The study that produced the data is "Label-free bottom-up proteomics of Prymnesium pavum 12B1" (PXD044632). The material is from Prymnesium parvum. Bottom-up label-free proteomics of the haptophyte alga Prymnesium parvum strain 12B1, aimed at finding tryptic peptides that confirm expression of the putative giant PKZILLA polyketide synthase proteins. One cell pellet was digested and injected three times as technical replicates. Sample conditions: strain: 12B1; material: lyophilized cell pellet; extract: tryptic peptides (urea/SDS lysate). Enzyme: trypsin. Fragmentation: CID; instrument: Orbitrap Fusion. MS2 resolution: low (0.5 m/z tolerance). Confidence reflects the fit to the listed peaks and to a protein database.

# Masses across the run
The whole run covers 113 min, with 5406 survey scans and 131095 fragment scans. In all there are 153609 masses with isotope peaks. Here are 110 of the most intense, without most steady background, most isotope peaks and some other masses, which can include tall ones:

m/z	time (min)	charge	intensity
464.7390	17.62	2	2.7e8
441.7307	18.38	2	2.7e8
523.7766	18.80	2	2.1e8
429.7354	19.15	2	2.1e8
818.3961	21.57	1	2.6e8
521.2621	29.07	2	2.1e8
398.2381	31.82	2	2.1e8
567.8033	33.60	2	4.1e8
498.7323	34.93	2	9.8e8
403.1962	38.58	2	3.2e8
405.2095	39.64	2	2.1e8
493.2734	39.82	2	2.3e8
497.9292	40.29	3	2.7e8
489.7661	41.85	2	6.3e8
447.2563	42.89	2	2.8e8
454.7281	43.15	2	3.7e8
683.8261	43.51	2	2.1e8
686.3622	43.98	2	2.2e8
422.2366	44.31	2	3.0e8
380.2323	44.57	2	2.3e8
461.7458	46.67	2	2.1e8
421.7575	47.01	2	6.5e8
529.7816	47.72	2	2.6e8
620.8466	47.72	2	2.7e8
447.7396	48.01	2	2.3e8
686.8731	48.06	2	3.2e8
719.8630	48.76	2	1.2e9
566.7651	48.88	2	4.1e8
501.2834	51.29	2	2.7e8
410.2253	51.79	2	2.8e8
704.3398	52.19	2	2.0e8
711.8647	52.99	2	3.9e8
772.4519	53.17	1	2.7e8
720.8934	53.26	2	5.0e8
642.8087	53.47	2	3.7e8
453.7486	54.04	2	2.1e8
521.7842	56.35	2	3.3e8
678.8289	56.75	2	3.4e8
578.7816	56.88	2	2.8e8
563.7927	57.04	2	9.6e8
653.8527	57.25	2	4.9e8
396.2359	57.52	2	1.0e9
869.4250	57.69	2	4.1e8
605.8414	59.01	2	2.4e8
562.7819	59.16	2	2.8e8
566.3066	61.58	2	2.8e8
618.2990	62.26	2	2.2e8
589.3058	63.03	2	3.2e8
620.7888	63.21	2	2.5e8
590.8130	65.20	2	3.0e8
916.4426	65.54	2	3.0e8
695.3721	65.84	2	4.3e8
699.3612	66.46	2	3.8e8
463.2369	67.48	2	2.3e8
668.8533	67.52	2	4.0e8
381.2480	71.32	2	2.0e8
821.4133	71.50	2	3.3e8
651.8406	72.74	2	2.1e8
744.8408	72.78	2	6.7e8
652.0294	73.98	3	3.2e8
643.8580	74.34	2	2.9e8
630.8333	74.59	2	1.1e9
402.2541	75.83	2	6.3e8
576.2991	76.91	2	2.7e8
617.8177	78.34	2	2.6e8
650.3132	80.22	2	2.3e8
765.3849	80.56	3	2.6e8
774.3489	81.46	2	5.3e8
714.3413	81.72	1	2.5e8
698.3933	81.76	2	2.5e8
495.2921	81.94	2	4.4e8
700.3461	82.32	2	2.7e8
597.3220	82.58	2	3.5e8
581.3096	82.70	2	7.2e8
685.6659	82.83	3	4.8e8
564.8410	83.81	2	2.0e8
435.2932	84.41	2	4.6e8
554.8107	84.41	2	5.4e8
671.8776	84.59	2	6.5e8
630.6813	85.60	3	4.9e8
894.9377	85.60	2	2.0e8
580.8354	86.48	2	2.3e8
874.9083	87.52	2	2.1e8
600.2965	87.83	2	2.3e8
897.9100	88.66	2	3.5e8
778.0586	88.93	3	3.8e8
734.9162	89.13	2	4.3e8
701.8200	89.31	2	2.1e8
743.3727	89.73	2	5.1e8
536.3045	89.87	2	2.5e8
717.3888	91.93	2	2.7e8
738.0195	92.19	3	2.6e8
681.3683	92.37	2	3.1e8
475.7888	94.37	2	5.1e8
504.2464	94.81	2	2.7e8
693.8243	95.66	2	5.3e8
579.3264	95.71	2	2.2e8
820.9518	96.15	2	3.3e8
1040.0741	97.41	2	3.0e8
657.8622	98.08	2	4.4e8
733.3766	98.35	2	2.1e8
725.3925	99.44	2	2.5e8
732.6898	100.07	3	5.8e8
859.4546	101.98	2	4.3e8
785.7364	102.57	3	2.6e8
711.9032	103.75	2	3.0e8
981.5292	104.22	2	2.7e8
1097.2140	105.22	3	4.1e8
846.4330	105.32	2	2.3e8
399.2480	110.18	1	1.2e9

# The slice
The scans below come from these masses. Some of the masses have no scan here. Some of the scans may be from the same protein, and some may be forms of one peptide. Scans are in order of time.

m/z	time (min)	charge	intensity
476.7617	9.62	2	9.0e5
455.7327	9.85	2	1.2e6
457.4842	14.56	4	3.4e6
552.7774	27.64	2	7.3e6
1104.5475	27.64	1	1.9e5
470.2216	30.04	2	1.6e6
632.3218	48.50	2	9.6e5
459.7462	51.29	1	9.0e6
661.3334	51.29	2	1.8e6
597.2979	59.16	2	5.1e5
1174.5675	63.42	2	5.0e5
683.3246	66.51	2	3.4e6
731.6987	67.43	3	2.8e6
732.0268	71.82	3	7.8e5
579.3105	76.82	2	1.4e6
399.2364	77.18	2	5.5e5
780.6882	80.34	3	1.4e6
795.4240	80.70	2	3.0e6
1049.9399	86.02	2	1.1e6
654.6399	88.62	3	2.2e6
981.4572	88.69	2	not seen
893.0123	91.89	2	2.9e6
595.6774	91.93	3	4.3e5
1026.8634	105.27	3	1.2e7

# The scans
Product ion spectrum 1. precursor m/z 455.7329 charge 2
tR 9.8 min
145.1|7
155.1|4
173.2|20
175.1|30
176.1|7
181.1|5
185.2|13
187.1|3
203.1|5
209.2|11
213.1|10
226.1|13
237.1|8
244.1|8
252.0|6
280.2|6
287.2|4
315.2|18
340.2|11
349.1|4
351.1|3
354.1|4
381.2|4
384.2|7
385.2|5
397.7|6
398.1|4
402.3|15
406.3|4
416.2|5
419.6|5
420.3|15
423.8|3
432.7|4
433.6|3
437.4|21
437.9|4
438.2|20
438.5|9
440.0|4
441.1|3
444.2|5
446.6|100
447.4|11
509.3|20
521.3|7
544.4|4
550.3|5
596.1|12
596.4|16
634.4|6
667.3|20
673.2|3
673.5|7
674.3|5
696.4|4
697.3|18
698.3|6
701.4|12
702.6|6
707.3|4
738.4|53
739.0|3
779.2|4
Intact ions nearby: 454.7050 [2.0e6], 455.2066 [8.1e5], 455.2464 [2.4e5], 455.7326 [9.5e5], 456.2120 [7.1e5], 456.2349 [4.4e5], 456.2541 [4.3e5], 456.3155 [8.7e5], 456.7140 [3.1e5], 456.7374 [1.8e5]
Fragment assignments: 446.6 [precursor-H2O 2+], 738.4 [y8], 509.3 [y5], 667.3 [y7], 173.2 [b2], 315.2 [b4], 596.4 [y6], 420.3 [y9 2+], 402.3 [b5], 226.1 [b3-H2O], 244.1 [b3], 145.1 [a2], 384.2 [b5-H2O], 155.1 [b2-H2O], 287.2 [a4], 381.2 [y3]
Ranking:
* ATAASGAYAK, probability 0.99
Source protein: Matrin-type domain-containing protein (AB1Y20_013975, A0AB34II01)

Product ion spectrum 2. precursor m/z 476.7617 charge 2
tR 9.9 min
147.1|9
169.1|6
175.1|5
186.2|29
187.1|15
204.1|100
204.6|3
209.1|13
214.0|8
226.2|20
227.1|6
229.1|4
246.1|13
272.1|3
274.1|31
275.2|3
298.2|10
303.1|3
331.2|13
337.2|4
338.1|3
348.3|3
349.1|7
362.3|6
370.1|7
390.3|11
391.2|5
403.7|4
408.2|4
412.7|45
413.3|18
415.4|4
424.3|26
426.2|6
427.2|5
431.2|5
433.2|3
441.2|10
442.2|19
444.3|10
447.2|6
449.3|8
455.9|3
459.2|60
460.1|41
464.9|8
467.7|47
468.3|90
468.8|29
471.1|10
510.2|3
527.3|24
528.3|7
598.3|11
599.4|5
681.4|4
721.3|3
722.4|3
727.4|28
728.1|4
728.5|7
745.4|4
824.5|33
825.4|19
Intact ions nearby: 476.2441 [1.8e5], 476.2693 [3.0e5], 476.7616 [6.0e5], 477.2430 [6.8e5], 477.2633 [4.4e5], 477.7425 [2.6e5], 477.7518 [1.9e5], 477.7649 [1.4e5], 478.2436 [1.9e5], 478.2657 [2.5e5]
Fragment assignments: 467.7 [precursor-H2O 2+], 412.7 [y8 2+], 824.5 [y8], 727.4 [y7], 527.3 [y5], 226.2 [b2], 825.4 [y8 M+1], 209.1 [b2-NH3], 598.3 [y6], 528.3 [y5 M+1], 426.2 [b4], 175.1 [y1], 599.4 [y6 M+1], 681.4 [b7], 337.2 [b3-H2O], 408.2 [b4-H2O], 272.1 [y2]
Ranking:
* KPEAPASPR, probability 0.85
Source protein: SAP domain-containing protein (AB1Y20_012799, A0AB34IMG4)

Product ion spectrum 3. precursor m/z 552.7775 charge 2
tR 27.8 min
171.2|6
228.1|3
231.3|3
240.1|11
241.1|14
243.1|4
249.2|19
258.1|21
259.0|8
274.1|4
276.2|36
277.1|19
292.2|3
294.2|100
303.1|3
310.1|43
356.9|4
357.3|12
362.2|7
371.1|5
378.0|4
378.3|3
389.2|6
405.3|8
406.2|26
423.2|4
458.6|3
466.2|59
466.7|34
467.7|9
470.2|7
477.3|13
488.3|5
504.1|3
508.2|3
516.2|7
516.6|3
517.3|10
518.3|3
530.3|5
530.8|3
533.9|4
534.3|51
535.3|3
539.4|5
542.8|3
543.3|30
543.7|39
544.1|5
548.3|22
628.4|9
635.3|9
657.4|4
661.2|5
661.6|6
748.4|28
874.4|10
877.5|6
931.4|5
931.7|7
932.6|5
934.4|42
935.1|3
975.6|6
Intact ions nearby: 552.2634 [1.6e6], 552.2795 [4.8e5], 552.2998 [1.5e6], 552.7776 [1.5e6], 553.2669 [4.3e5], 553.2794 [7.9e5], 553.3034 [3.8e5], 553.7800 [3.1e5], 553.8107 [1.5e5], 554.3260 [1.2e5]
Fragment assignments: 934.4 [y9], 543.7 [precursor-H2O 2+], 748.4 [y7], 548.3 [y5], 477.3 [y4], 357.3 [b4], 517.3 [y10 2+], 628.4 [b7], 362.2 [y3], 171.2 [b2], 877.5 [y8], 530.3 [y5-H2O], 539.4 [b6-H2O], 228.1 [b3]
Ranking:
* AVGESIADNTK, probability 0.99
Source protein: NADH dehydrogenase [ubiquinone] iron-sulfur protein 4, mitochondrial (AB1Y20_013435, A0AB34IIN7)

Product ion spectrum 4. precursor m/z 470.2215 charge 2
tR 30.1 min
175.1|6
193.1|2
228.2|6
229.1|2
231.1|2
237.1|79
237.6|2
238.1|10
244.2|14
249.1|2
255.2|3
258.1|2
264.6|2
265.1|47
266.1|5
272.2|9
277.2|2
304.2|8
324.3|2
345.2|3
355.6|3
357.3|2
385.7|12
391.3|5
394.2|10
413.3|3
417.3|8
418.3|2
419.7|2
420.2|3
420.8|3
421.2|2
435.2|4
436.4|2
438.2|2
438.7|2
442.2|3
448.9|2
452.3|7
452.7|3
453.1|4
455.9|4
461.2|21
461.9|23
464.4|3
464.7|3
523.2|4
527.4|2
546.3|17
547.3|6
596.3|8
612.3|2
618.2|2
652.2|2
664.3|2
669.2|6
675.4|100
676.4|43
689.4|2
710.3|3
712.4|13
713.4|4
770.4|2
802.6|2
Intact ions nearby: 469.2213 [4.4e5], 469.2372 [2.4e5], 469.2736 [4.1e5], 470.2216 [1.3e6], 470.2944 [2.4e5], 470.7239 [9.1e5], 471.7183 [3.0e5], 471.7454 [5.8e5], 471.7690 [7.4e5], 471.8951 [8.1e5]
Fragment assignments: 675.4 [y5], 237.1 [a2], 265.1 [b2], 676.4 [y5 M+1], 461.2 [precursor-H2O 2+], 546.3 [y4], 394.2 [b3], 304.2 [y2], 417.3 [y3], 547.3 [y4 M+1], 175.1 [y1], 523.2 [b4], 418.3 [y3 M+1]
Ranking:
* TYEEIER, probability 0.99
Source protein: Matrin-type domain-containing protein (AB1Y20_013975, A0AB34II01)

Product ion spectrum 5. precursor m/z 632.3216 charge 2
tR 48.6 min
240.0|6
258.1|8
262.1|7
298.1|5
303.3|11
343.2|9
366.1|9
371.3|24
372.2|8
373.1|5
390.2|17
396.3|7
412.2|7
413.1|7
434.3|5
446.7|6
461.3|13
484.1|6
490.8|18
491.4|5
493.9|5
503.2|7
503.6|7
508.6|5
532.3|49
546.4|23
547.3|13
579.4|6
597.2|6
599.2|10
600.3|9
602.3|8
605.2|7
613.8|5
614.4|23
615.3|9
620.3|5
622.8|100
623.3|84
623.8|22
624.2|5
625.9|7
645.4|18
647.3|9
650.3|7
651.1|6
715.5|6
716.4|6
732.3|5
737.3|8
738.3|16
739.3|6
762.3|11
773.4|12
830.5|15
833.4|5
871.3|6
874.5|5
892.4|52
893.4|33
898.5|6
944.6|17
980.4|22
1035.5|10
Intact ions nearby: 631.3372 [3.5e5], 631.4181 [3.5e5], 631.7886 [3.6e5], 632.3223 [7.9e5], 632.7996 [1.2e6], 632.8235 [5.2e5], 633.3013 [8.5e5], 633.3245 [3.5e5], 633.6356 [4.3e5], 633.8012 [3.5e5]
Fragment assignments: 623.3 [precursor-H2O 2+], 532.3 [y6], 546.4 [y12 2+], 645.4 [y7], 390.2 [y4], 944.6 [y11], 830.5 [y10], 461.3 [y5], 773.4 [y9], 303.3 [y3], 602.3 [b7-NH3], 715.5 [b8-NH3], 434.3 [b4], 874.5 [b10], 732.3 [b8]
Ranking:
* TAFNGGAIAASGAR, probability 0.99
Source protein: Receptor ligand binding region domain-containing protein (AB1Y20_005320, A0AB34J664)

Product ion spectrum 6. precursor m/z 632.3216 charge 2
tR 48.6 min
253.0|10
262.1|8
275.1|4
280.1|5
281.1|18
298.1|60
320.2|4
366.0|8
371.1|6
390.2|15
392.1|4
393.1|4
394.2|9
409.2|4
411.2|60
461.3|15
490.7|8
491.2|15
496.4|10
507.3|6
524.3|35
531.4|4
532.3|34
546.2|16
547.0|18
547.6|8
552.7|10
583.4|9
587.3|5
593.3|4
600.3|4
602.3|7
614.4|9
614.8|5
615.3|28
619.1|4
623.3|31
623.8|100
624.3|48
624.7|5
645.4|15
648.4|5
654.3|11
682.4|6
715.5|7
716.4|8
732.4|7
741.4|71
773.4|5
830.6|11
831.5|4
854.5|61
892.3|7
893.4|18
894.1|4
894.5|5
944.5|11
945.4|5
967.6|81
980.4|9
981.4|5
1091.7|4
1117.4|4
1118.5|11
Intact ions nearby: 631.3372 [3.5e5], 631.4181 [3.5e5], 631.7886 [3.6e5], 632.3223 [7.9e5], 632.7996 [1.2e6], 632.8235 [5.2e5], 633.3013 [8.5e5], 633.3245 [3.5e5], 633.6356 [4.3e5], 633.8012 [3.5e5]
Same precursor as scan 5 and at about the same time. The peaks in common include that scan's y4, y5, y6, y7, y9, y10, y11 and y12 2+.
Fragment assignments: 623.8 [precursor-H2O 2+], 624.3 [precursor-NH3 2+], 532.3 [y6], 546.2 [y12 2+], 491.2 [b5], 461.3 [y5], 645.4 [y7], 390.2 [y4], 944.5 [y11], 830.6 [y10], 716.4 [y8], 602.3 [b7-NH3], 715.5 [b8-NH3], 732.4 [b8], 945.4 [y11 M+1], 773.4 [y9], 831.5 [y10 M+1], 320.2 [b3], 531.4 [b6-NH3], 1091.7 [y12]
Ranking:
* TAFNGGAIAASGAR, probability 0.99
Source protein: Receptor ligand binding region domain-containing protein (AB1Y20_005320, A0AB34J664)

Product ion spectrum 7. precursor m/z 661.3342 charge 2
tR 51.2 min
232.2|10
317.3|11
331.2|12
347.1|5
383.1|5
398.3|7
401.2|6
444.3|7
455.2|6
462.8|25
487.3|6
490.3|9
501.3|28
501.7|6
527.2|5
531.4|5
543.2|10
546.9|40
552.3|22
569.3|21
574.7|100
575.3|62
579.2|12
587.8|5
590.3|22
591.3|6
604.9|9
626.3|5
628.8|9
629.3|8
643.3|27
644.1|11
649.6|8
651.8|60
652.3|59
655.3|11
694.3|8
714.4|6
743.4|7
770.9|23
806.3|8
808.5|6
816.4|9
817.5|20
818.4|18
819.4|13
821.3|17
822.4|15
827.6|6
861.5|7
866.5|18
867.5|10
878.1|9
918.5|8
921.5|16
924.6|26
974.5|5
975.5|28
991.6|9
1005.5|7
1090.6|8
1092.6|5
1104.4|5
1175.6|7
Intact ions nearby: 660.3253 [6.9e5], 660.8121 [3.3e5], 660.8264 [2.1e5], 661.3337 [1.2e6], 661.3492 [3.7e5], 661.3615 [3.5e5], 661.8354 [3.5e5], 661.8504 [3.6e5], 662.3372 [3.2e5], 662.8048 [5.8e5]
Fragment assignments: 652.3 [precursor-H2O 2+], 501.3 [y5], 975.5 [y10], 552.3 [y11 2+], 590.3 [b6-H2O], 821.3 [b8], 331.2 [y3], 232.2 [y2], 991.6 [b10], 918.5 [y9], 1090.6 [b11], 714.4 [y7], 587.8 [y12 2+], 347.1 [b3], 974.5 [b10-NH3]
Ranking:
* FAQGGM(+15.99)NVGIVGR, probability 0.99
Source protein: Uncharacterized protein (AB1Y20_021467, A0AB34JK76)

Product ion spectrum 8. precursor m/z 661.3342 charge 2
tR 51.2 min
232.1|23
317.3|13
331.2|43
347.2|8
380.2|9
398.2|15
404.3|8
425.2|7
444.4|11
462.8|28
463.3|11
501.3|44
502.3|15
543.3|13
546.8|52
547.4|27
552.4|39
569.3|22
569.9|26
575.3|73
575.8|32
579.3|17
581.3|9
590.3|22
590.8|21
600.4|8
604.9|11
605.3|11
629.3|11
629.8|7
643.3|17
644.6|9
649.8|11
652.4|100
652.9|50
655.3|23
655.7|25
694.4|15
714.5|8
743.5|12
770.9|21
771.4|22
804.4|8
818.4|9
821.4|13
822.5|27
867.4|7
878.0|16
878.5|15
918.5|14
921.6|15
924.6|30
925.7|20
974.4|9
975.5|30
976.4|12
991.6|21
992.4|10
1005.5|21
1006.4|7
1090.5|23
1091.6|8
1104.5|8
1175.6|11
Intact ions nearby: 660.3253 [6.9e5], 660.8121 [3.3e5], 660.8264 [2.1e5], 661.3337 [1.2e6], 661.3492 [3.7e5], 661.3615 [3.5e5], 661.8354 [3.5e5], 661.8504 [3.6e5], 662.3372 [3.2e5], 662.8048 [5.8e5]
The same precursor as scan 7 and at about the same time. Shared peaks include that scan's b11, y2, y3, y5, y7, y9, y10 and y11 2+.
Fragment assignments: 652.4 [precursor-H2O 2+], 501.3 [y5], 331.2 [y3], 552.4 [y11 2+], 975.5 [y10], 1090.5 [b11], 232.1 [y2], 991.6 [b10], 878.5 [b9], 502.3 [y5 M+1], 918.5 [y9], 821.4 [b8], 976.4 [y10 M+1], 444.4 [y4], 992.4 [b10 M+1], 974.4 [b10-NH3], 1091.6 [b11 M+1], 804.4 [b8-NH3], 714.5 [y7], 347.2 [b3], 600.4 [y6], 404.3 [b4]
Ranking:
* FAQGGM(+15.99)NVGIVGR, probability 0.99
Source protein: Uncharacterized protein (AB1Y20_021467, A0AB34JK76)

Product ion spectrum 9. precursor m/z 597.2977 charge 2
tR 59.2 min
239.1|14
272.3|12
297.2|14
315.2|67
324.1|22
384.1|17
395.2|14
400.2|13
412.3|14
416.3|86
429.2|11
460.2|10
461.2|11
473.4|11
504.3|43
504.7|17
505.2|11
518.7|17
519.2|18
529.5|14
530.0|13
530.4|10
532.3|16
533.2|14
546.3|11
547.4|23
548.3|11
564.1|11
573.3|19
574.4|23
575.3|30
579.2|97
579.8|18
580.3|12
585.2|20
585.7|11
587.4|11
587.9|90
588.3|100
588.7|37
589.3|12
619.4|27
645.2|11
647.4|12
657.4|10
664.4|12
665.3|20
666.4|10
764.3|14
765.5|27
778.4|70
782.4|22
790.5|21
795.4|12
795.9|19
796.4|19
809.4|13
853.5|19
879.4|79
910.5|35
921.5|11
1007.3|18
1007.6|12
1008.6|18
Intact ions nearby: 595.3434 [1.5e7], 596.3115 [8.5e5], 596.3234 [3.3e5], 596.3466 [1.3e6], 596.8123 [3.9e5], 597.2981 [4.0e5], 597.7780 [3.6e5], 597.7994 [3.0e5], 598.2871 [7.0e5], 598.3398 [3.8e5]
Fragment assignments: 588.3 [precursor-H2O 2+], 504.3 [y10 2+], 910.5 [y9], 575.3 [b5], 619.4 [y6], 782.4 [y7], 853.5 [y8], 532.3 [y5], 412.3 [b4], 1007.6 [y10], 461.2 [y4]
Ranking:
* WPGAYSATNVK, probability 0.99
Source protein: Radial spokehead-like protein (AB1Y20_016695, A0AB34IAS8)

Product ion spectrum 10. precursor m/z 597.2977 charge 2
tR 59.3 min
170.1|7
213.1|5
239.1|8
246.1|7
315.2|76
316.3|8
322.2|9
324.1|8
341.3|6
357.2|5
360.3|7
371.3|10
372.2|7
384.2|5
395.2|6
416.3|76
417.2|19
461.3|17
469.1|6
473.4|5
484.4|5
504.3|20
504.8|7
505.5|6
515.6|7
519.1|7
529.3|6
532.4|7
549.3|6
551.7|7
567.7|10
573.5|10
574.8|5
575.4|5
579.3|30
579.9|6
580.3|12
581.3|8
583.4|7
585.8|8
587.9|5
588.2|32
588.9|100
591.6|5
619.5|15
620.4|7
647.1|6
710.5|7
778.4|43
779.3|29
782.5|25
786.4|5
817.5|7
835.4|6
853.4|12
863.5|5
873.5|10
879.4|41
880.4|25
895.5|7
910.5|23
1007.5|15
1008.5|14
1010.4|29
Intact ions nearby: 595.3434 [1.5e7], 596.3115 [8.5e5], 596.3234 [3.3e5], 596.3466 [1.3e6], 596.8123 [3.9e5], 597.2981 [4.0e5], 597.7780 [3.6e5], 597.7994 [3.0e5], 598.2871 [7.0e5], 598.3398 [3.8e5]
The same precursor as scan 9 and at about the same time. The peaks in common include that scan's y4, y5, y6, y7, y8, y9, y10 and y10 2+.
Fragment assignments: 588.2 [precursor-H2O 2+], 782.5 [y7], 910.5 [y9], 504.3 [y10 2+], 461.3 [y4], 1007.5 [y10], 619.5 [y6], 853.4 [y8], 324.1 [b3-NH3], 246.1 [y2], 360.3 [y3], 620.4 [y6 M+1], 532.4 [y5], 835.4 [y8-H2O], 341.3 [b3], 384.2 [a4], 575.4 [b5]
Ranking:
* WPGAYSATNVK, probability 0.99
Source protein: Radial spokehead-like protein (AB1Y20_016695, A0AB34IAS8)

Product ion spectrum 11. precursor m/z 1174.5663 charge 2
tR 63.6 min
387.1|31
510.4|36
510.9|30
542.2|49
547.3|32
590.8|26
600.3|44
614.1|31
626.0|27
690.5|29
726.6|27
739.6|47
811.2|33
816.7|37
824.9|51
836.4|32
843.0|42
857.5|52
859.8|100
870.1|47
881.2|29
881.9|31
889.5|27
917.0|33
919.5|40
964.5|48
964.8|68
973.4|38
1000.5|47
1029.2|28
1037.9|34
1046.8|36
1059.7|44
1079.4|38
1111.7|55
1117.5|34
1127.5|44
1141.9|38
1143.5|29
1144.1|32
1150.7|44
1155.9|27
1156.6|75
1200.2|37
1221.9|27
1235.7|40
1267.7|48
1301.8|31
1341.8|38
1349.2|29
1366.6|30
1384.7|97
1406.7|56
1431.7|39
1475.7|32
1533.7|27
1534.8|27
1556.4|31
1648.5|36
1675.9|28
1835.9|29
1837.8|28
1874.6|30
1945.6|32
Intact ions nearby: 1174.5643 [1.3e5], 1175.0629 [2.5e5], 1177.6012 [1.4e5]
Fragment assignments: 1384.7 [b17], 964.8 [y10], 1406.7 [y16], 739.6 [y17 2+], 1127.5 [b14], 1150.7 [y12], 614.1 [b7], 1366.6 [b17-H2O], 1675.9 [b20], 1221.9 [y13]
Ranking:
* GAVEAEGEAGAGGAADAPPPAEAAAIK, probability 0.90
Source protein: SAP domain-containing protein (AB1Y20_012799, A0AB34IMG4)

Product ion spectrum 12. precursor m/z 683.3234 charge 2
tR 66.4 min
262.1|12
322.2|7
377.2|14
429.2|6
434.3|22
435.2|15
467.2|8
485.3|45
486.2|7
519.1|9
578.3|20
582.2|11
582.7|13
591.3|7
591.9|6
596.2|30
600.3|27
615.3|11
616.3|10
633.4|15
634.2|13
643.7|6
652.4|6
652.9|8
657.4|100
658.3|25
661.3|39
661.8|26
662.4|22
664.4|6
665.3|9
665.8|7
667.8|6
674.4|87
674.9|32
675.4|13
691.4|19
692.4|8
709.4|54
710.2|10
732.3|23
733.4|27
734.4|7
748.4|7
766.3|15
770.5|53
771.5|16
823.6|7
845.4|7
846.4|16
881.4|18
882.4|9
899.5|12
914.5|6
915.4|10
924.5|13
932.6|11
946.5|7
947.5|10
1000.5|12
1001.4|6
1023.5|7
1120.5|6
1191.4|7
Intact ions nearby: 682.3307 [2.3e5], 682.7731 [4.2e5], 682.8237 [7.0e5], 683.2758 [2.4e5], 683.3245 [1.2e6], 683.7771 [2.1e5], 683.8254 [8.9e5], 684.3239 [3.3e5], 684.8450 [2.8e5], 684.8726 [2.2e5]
Fragment assignments: 657.4 [y7], 674.4 [precursor-H2O 2+], 709.4 [b6], 770.5 [y8], 485.3 [y5], 596.2 [b5], 600.3 [y6], 658.3 [y7 M+1], 578.3 [b5-H2O], 691.4 [b6-H2O], 881.4 [b8], 771.5 [y8 M+1], 766.3 [b7], 899.5 [y9], 1000.5 [y10], 582.2 [y11 2+ or y6-H2O], 710.2 [b6 M+1], 882.4 [b8 M+1], 467.2 [b4], 692.4 [b6-H2O M+1], 748.4 [b7-H2O], 486.2 [y5 M+1], 1191.4 [b12], 1120.5 [b11], 1001.4 [y10 M+1]
Ranking:
* AMYTELGDPAAAR, probability 0.99
Source protein: Matrin-type domain-containing protein (AB1Y20_013975, A0AB34II01)

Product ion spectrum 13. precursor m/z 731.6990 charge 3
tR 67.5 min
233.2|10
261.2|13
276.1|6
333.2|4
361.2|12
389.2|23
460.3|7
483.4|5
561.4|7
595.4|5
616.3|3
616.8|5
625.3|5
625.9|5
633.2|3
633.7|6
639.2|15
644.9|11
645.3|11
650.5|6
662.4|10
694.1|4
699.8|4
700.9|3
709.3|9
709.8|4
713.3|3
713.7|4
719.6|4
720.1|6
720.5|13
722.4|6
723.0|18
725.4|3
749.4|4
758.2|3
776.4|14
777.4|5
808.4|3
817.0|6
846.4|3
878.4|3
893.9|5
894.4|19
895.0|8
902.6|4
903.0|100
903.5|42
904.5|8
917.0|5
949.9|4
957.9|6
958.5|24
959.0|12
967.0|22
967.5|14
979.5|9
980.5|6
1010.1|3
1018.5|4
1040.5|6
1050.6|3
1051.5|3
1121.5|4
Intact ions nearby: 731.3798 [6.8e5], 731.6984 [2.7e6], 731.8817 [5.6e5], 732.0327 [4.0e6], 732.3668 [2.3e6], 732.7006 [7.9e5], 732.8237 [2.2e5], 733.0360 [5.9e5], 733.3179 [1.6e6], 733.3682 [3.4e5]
Fragment assignments: 903.0 [y16 2+], 958.5 [y17-NH3 2+ or y17-H2O 2+], 389.2 [b3], 967.0 [y17 2+], 776.4 [y6], 261.2 [b2], 720.5 [b6], 361.2 [y2], 662.4 [y5], 233.2 [a2], 709.3 [b13 2+ or y12 2+], 561.4 [y4], 460.3 [y3], 1040.5 [y18 2+], 817.0 [b15 2+], 917.0 [b17 2+], 595.4 [y10 2+], 749.4 [a7], 1018.5 [y8], 1010.1 [b18 2+]
Ranking:
* IFQPPHGVQNGNQNTTVWR, probability 0.99
Source protein: NADH dehydrogenase [ubiquinone] iron-sulfur protein 4, mitochondrial (AB1Y20_013435, A0AB34IIN7)

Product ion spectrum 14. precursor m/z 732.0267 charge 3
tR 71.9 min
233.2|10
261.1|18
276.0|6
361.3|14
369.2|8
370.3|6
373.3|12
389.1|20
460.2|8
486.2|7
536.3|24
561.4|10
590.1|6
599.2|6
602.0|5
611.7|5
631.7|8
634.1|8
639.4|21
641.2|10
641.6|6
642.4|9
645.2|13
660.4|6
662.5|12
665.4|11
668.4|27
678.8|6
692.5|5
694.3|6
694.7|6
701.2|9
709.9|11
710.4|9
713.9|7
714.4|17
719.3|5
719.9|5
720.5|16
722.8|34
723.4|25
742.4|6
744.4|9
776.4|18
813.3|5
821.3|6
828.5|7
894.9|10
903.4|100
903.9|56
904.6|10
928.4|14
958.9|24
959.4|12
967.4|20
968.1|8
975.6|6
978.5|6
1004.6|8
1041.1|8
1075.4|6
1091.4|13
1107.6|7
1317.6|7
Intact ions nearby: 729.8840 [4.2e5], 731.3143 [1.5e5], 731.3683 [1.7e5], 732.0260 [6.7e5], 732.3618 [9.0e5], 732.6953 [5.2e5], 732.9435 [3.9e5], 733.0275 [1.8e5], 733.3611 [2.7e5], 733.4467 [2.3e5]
Relative to scan 13, this peptide measures about 0.98 Da heavier. Recurring here: that scan's b2, b6, y3, y4, y5, y6, y16 2+ and y17 2+.
Fragment assignments: 903.4 [y16 2+], 967.4 [y17 2+], 389.1 [b3 or b7 2+], 776.4 [y6], 261.1 [b2], 720.5 [b6], 361.3 [y2 or a3], 662.5 [y5], 233.2 [a2], 561.4 [y4], 1004.6 [b9], 460.2 [y3], 1041.1 [y18 2+], 486.2 [b4], 1075.4 [y9]
Ranking:
* IFQPPHGVQN(+0.98)GNQNTTVWR, probability 0.90
Source protein: NADH dehydrogenase [ubiquinone] iron-sulfur protein 4, mitochondrial (AB1Y20_013435, A0AB34IIN7)

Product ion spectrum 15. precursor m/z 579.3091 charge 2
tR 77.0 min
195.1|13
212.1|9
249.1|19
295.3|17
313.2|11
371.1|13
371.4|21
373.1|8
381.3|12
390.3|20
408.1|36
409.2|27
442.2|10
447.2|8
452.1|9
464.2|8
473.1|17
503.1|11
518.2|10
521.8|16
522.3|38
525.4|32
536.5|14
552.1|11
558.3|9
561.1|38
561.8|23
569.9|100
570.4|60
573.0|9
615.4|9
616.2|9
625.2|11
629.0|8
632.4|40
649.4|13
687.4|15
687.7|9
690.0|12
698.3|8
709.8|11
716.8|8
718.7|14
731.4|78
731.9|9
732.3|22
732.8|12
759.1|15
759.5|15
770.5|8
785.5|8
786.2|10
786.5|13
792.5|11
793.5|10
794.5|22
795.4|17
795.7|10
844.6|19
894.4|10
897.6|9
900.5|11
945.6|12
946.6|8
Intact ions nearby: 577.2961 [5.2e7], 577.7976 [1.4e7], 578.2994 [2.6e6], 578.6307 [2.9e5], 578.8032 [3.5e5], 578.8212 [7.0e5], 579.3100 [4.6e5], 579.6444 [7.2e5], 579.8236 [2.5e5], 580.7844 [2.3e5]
Fragment assignments: no ion series assigned
Ranking: unassigned

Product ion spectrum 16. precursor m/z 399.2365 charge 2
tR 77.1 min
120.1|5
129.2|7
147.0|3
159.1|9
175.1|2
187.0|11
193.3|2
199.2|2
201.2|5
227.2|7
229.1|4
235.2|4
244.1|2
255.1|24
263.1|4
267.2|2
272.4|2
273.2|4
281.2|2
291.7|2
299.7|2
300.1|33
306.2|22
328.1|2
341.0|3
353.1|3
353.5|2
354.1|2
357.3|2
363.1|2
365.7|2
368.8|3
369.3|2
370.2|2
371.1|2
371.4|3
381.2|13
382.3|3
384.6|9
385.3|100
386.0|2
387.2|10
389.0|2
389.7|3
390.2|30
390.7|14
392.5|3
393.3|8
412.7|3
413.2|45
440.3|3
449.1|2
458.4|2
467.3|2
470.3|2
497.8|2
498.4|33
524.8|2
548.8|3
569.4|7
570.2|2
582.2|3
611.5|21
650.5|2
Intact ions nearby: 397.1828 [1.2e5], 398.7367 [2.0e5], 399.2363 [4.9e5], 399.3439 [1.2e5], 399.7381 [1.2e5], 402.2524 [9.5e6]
Fragment assignments: 385.3 [y3], 413.2 [b4], 300.1 [b3], 498.4 [y4], 390.2 [precursor-H2O 2+], 255.1 [y2-NH3], 569.4 [y5], 201.2 [a2], 229.1 [b2], 175.1 [y1], 570.2 [y5 M+1]
Ranking:
* MPALLPR, probability 0.65
Source protein: Protein xylosyltransferase (AB1Y20_014362, A0AB34IHE4), if the peptide is right

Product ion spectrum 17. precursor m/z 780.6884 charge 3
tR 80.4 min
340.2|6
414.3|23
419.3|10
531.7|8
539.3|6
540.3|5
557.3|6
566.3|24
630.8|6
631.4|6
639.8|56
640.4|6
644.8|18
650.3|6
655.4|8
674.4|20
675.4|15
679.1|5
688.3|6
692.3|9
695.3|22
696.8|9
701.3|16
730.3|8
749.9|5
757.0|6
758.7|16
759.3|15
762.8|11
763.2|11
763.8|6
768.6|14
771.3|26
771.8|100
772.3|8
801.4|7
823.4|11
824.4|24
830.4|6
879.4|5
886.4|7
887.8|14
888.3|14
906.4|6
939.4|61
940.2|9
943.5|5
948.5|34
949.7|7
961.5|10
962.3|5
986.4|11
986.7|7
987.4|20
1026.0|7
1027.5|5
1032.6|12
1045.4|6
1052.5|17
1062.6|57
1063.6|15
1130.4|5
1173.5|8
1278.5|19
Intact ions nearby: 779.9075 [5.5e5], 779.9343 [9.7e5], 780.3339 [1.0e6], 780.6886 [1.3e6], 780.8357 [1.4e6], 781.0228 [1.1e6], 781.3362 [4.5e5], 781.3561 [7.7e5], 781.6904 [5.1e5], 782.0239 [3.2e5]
Fragment assignments: 939.4 [y7], 1062.6 [b11], 639.8 [y10 2+], 948.5 [b10], 824.4 [y6], 566.3 [y4], 414.3 [a4], 695.3 [y5], 1278.5 [y10], 644.8 [b13 2+], 1052.5 [y8], 758.7 [b15 2+], 701.3 [b14 2+], 1063.6 [b11 M+1], 888.3 [b17 2+], 823.4 [b16 2+], 419.3 [y3], 961.5 [b18 2+], 940.2 [y7 M+1], 696.8 [y11 2+], 692.3 [b14-H2O 2+], 531.7 [b11 2+], 730.3 [b8], 1026.0 [b19 2+], 801.4 [b9], 949.7 [b10 M+1], 630.8 [y10-H2O 2+], 906.4 [y16 2+], 749.9 [b15-H2O 2+]
Ranking:
* LKAESGGSAFNPELDEEFEDR, probability 0.99
Source protein: Matrin-type domain-containing protein (AB1Y20_013975, A0AB34II01)

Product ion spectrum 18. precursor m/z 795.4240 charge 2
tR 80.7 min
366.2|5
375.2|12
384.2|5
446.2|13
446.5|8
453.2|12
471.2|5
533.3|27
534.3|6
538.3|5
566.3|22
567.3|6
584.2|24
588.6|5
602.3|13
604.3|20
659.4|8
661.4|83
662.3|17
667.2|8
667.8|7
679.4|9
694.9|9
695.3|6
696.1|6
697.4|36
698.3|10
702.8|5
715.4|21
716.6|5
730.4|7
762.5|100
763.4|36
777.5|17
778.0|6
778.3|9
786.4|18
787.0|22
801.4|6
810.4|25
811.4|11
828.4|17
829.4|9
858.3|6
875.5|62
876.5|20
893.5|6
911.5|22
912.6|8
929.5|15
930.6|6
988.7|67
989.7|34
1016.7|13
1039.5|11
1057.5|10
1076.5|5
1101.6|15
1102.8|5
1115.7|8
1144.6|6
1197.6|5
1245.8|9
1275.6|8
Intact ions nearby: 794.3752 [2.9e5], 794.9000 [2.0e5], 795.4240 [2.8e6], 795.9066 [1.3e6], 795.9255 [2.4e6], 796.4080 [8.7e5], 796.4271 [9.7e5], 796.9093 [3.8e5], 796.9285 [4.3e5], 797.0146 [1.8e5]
Fragment assignments: 762.5 [y8], 661.4 [y7], 988.7 [y10], 875.5 [y9], 763.4 [y8 M+1], 697.4 [b8-H2O], 989.7 [y10 M+1], 533.3 [y5], 810.4 [b9-H2O], 584.2 [b7-H2O], 911.5 [b10-H2O], 715.4 [b8], 876.5 [y9 M+1], 604.3 [y6], 786.4 [precursor-H2O 2+], 828.4 [b9], 662.3 [y7 M+1], 929.5 [b10], 1101.6 [y11], 602.3 [b7], 446.2 [y4], 375.2 [y3], 811.4 [b9-H2O M+1], 1039.5 [b12-H2O], 698.3 [b8-H2O M+1], 1057.5 [b12], 1245.8 [y13], 829.4 [b9 M+1], 912.6 [b10-H2O M+1], 534.3 [y5 M+1], 930.6 [b10 M+1], 1144.6 [b13], 384.2 [b5-H2O], 1197.6 [b14-H2O], 1102.8 [y11 M+1], 471.2 [b6-H2O]
Ranking:
* EAGSGSILITGASASLR, probability 0.99
Source protein: Uncharacterized protein (AB1Y20_021467, A0AB34JK76)

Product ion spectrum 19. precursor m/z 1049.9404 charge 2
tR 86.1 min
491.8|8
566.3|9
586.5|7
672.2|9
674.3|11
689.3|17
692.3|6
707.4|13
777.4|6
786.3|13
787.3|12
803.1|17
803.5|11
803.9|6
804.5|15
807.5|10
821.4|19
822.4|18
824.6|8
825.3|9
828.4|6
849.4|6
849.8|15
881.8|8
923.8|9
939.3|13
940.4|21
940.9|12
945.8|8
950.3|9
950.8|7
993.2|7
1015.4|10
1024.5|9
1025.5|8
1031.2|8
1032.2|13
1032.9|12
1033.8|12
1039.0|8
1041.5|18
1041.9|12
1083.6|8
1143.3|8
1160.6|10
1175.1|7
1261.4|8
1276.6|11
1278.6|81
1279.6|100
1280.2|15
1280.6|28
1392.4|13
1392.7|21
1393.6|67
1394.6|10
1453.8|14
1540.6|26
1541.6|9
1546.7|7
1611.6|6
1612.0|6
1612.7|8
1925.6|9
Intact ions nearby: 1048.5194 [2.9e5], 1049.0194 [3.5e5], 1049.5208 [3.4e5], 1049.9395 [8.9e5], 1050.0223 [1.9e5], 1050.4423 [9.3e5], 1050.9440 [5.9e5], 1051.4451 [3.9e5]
Compared with scan 17, this peptide measures about 241.18 Da lighter. Shared peaks include that scan's y4, y6, y7 and y10. Moved by the same mass: scan 17's b10 to 707.4 (b8 here), b11 to 821.4 (b9 here).
Fragment assignments: 1278.6 [y10], 1392.7 [y11], 821.4 [b9], 689.3 [b8-H2O], 939.3 [y7], 707.4 [b8], 803.5 [b9-H2O], 1160.6 [b12], 807.5 [y6-NH3], 950.3 [y17 2+], 566.3 [y4], 1143.3 [b12-NH3], 824.6 [y6], 1261.4 [y10-NH3], 849.4 [y14 2+]
Ranking:
* AESGGSAFNPELDEEFEDR, probability 0.90
Source protein: Matrin-type domain-containing protein (AB1Y20_013975, A0AB34II01)

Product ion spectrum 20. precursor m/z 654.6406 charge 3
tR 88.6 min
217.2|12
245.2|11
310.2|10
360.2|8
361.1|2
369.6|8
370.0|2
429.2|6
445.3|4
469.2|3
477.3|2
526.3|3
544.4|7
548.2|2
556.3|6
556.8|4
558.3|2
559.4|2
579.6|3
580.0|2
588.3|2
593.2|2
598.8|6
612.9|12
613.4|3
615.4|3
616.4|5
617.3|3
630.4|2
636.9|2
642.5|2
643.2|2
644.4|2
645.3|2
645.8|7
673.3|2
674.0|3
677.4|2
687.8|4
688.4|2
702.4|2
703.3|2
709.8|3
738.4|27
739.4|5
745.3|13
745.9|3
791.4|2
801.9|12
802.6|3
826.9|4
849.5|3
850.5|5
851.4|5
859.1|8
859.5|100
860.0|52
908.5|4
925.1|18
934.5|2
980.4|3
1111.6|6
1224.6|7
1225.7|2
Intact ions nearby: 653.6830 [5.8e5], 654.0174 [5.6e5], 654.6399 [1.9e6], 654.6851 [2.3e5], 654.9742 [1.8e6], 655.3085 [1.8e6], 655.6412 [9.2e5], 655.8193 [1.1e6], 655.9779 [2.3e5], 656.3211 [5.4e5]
Fragment assignments: 859.5 [y15 2+], 738.4 [y6], 925.1 [y16 2+], 745.3 [y13 2+], 612.9 [b11 2+], 801.9 [y14 2+], 217.2 [a2], 245.2 [b2], 310.2 [y2], 360.2 [b3], 369.6 [y6 2+], 1224.6 [b11], 556.3 [b10 2+], 1111.6 [b10], 850.5 [y15-H2O 2+], 739.4 [y6 M+1], 826.9 [b15 2+], 687.8 [y12 2+], 445.3 [a4], 526.3 [y4], 709.8 [b13-H2O 2+], 588.3 [b5], 580.0 [y10 2+], 1225.7 [b11 M+1], 361.1 [b3 M+1]
Ranking:
* LMDIDSEHLGIPDTDYK, probability 0.99
Source protein: DNA sliding clamp PCNA (AB1Y20_008271, A0AB34IW82)

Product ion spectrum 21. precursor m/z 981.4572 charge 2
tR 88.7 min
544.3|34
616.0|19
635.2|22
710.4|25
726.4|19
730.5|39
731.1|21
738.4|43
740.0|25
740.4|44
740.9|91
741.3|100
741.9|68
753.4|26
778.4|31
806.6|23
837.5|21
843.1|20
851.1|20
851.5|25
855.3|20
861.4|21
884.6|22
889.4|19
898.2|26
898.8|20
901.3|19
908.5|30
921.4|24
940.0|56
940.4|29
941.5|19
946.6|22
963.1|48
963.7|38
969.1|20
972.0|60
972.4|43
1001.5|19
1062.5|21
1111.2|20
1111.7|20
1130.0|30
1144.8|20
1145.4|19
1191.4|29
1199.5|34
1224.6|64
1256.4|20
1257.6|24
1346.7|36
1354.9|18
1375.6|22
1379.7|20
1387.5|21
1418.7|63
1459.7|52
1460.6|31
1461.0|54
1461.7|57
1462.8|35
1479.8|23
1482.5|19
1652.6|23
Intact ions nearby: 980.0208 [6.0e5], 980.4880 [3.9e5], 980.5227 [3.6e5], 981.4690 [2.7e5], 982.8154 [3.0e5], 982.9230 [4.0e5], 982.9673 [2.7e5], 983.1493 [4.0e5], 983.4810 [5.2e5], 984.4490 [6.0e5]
Same neutral mass as scan 20, in a different charge state and at about the same time. The peaks in common include scan 20's b10, b11 and y6.
Fragment assignments: 1224.6 [b11], 1418.7 [b13-H2O], 972.0 [precursor-H2O 2+], 738.4 [y6], 908.5 [y8], 851.5 [y7], 1652.6 [b15], 1111.7 [b10]
Ranking:
* LMDIDSEHLGIPDTDYK, probability 0.90
Source protein: DNA sliding clamp PCNA (AB1Y20_008271, A0AB34IW82)

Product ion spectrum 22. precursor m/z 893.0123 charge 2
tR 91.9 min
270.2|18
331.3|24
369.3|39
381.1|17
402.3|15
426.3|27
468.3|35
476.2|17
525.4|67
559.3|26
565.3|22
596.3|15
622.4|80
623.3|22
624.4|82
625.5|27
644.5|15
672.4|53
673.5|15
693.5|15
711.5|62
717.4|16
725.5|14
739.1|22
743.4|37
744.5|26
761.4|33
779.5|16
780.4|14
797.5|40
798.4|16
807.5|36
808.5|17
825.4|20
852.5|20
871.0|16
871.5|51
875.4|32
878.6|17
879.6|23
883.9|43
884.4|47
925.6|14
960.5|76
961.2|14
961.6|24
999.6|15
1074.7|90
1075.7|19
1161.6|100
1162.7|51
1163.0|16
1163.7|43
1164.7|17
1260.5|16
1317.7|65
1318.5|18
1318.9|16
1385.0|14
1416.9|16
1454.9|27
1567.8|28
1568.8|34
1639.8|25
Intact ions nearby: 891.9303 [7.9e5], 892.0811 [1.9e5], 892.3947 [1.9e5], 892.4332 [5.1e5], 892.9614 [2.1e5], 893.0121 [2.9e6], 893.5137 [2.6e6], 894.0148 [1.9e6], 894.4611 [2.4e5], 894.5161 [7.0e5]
Fragment assignments: 1161.6 [y12], 1074.7 [y11], 624.4 [b7], 622.4 [y6], 960.5 [y10], 525.4 [b6], 1317.7 [y14], 711.5 [b8], 1162.7 [y12 M+1], 884.4 [precursor-H2O 2+], 369.3 [b4], 807.5 [b9-H2O], 468.3 [b5], 1567.8 [b17], 625.5 [b7 M+1], 1454.9 [b16], 331.3 [y3], 879.6 [b10-NH3], 565.3 [y5], 623.3 [y6 M+1], 825.4 [b9], 1075.7 [y11 M+1], 270.2 [b3], 878.6 [b10-H2O], 1416.9 [y15], 717.4 [y7-H2O], 402.3 [y4], 596.3 [a7], 693.5 [b8-H2O]
Ranking:
* AVVVVGVSNAPGLGYAIAK, probability 0.99
Source protein: Uncharacterized protein (AB1Y20_021467, A0AB34JK76)

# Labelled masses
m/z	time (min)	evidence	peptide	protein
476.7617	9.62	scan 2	KPEAPASPR	SAP domain-containing protein (A0AB34IMG4)
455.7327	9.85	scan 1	ATAASGAYAK	Matrin-type domain-containing protein (A0AB34II01)
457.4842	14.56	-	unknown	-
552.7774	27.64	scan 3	AVGESIADNTK	NADH dehydrogenase [ubiquinone] iron-sulfur protein 4, mitochondrial (A0AB34IIN7)
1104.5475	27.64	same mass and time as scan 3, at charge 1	AVGESIADNTK	NADH dehydrogenase [ubiquinone] iron-sulfur protein 4, mitochondrial (A0AB34IIN7)
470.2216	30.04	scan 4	TYEEIER	Matrin-type domain-containing protein (A0AB34II01)
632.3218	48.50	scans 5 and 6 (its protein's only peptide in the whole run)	TAFNGGAIAASGAR	Receptor ligand binding region domain-containing protein (A0AB34J664) (rests on one peptide)
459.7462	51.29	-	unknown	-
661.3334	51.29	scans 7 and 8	FAQGGM(+15.99)NVGIVGR	Uncharacterized protein (A0AB34JK76)
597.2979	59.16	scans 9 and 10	WPGAYSATNVK	Radial spokehead-like protein (A0AB34IAS8)
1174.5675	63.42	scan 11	GAVEAEGEAGAGGAADAPPPAEAAAIK	SAP domain-containing protein (A0AB34IMG4)
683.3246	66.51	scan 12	AMYTELGDPAAAR	Matrin-type domain-containing protein (A0AB34II01)
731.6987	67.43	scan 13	IFQPPHGVQNGNQNTTVWR	NADH dehydrogenase [ubiquinone] iron-sulfur protein 4, mitochondrial (A0AB34IIN7)
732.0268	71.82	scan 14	IFQPPHGVQN(+0.98)GNQNTTVWR	NADH dehydrogenase [ubiquinone] iron-sulfur protein 4, mitochondrial (A0AB34IIN7)
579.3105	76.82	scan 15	unknown	-
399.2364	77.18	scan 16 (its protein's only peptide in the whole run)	MPALLPR (uncertain)	Protein xylosyltransferase (A0AB34IHE4), if the peptide is right (rests on one peptide)
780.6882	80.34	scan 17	LKAESGGSAFNPELDEEFEDR	Matrin-type domain-containing protein (A0AB34II01)
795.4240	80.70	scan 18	EAGSGSILITGASASLR	Uncharacterized protein (A0AB34JK76)
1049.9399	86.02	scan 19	AESGGSAFNPELDEEFEDR	Matrin-type domain-containing protein (A0AB34II01)
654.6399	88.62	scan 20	LMDIDSEHLGIPDTDYK	DNA sliding clamp PCNA (A0AB34IW82)
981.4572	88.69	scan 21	LMDIDSEHLGIPDTDYK	DNA sliding clamp PCNA (A0AB34IW82)
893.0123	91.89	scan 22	AVVVVGVSNAPGLGYAIAK	Uncharacterized protein (A0AB34JK76)
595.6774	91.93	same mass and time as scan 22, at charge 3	AVVVVGVSNAPGLGYAIAK	Uncharacterized protein (A0AB34JK76)
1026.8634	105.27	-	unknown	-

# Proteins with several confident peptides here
- Scans 1, 4, 12, 17 and 19: 5 peptides of Matrin-type domain-containing protein (AB1Y20_013975, A0AB34II01). These scans cover residues 22-34, 174-183, 354-360 and 469-489 of its 509 residues.
- Scans 2 and 11: 2 peptides of SAP domain-containing protein (AB1Y20_012799, A0AB34IMG4). These scans cover residues 100-126 and 132-140 of its 202 residues.
- Scans 3, 13 and 14: 2 peptides of NADH dehydrogenase [ubiquinone] iron-sulfur protein 4, mitochondrial (AB1Y20_013435, A0AB34IIN7). These scans cover residues 27-37 and 56-74 of its 168 residues.
- Scans 7, 8, 18 and 22: 3 peptides of Uncharacterized protein (AB1Y20_021467, A0AB34JK76). These scans cover residues 48-66, 68-80 and 177-193 of its 286 residues.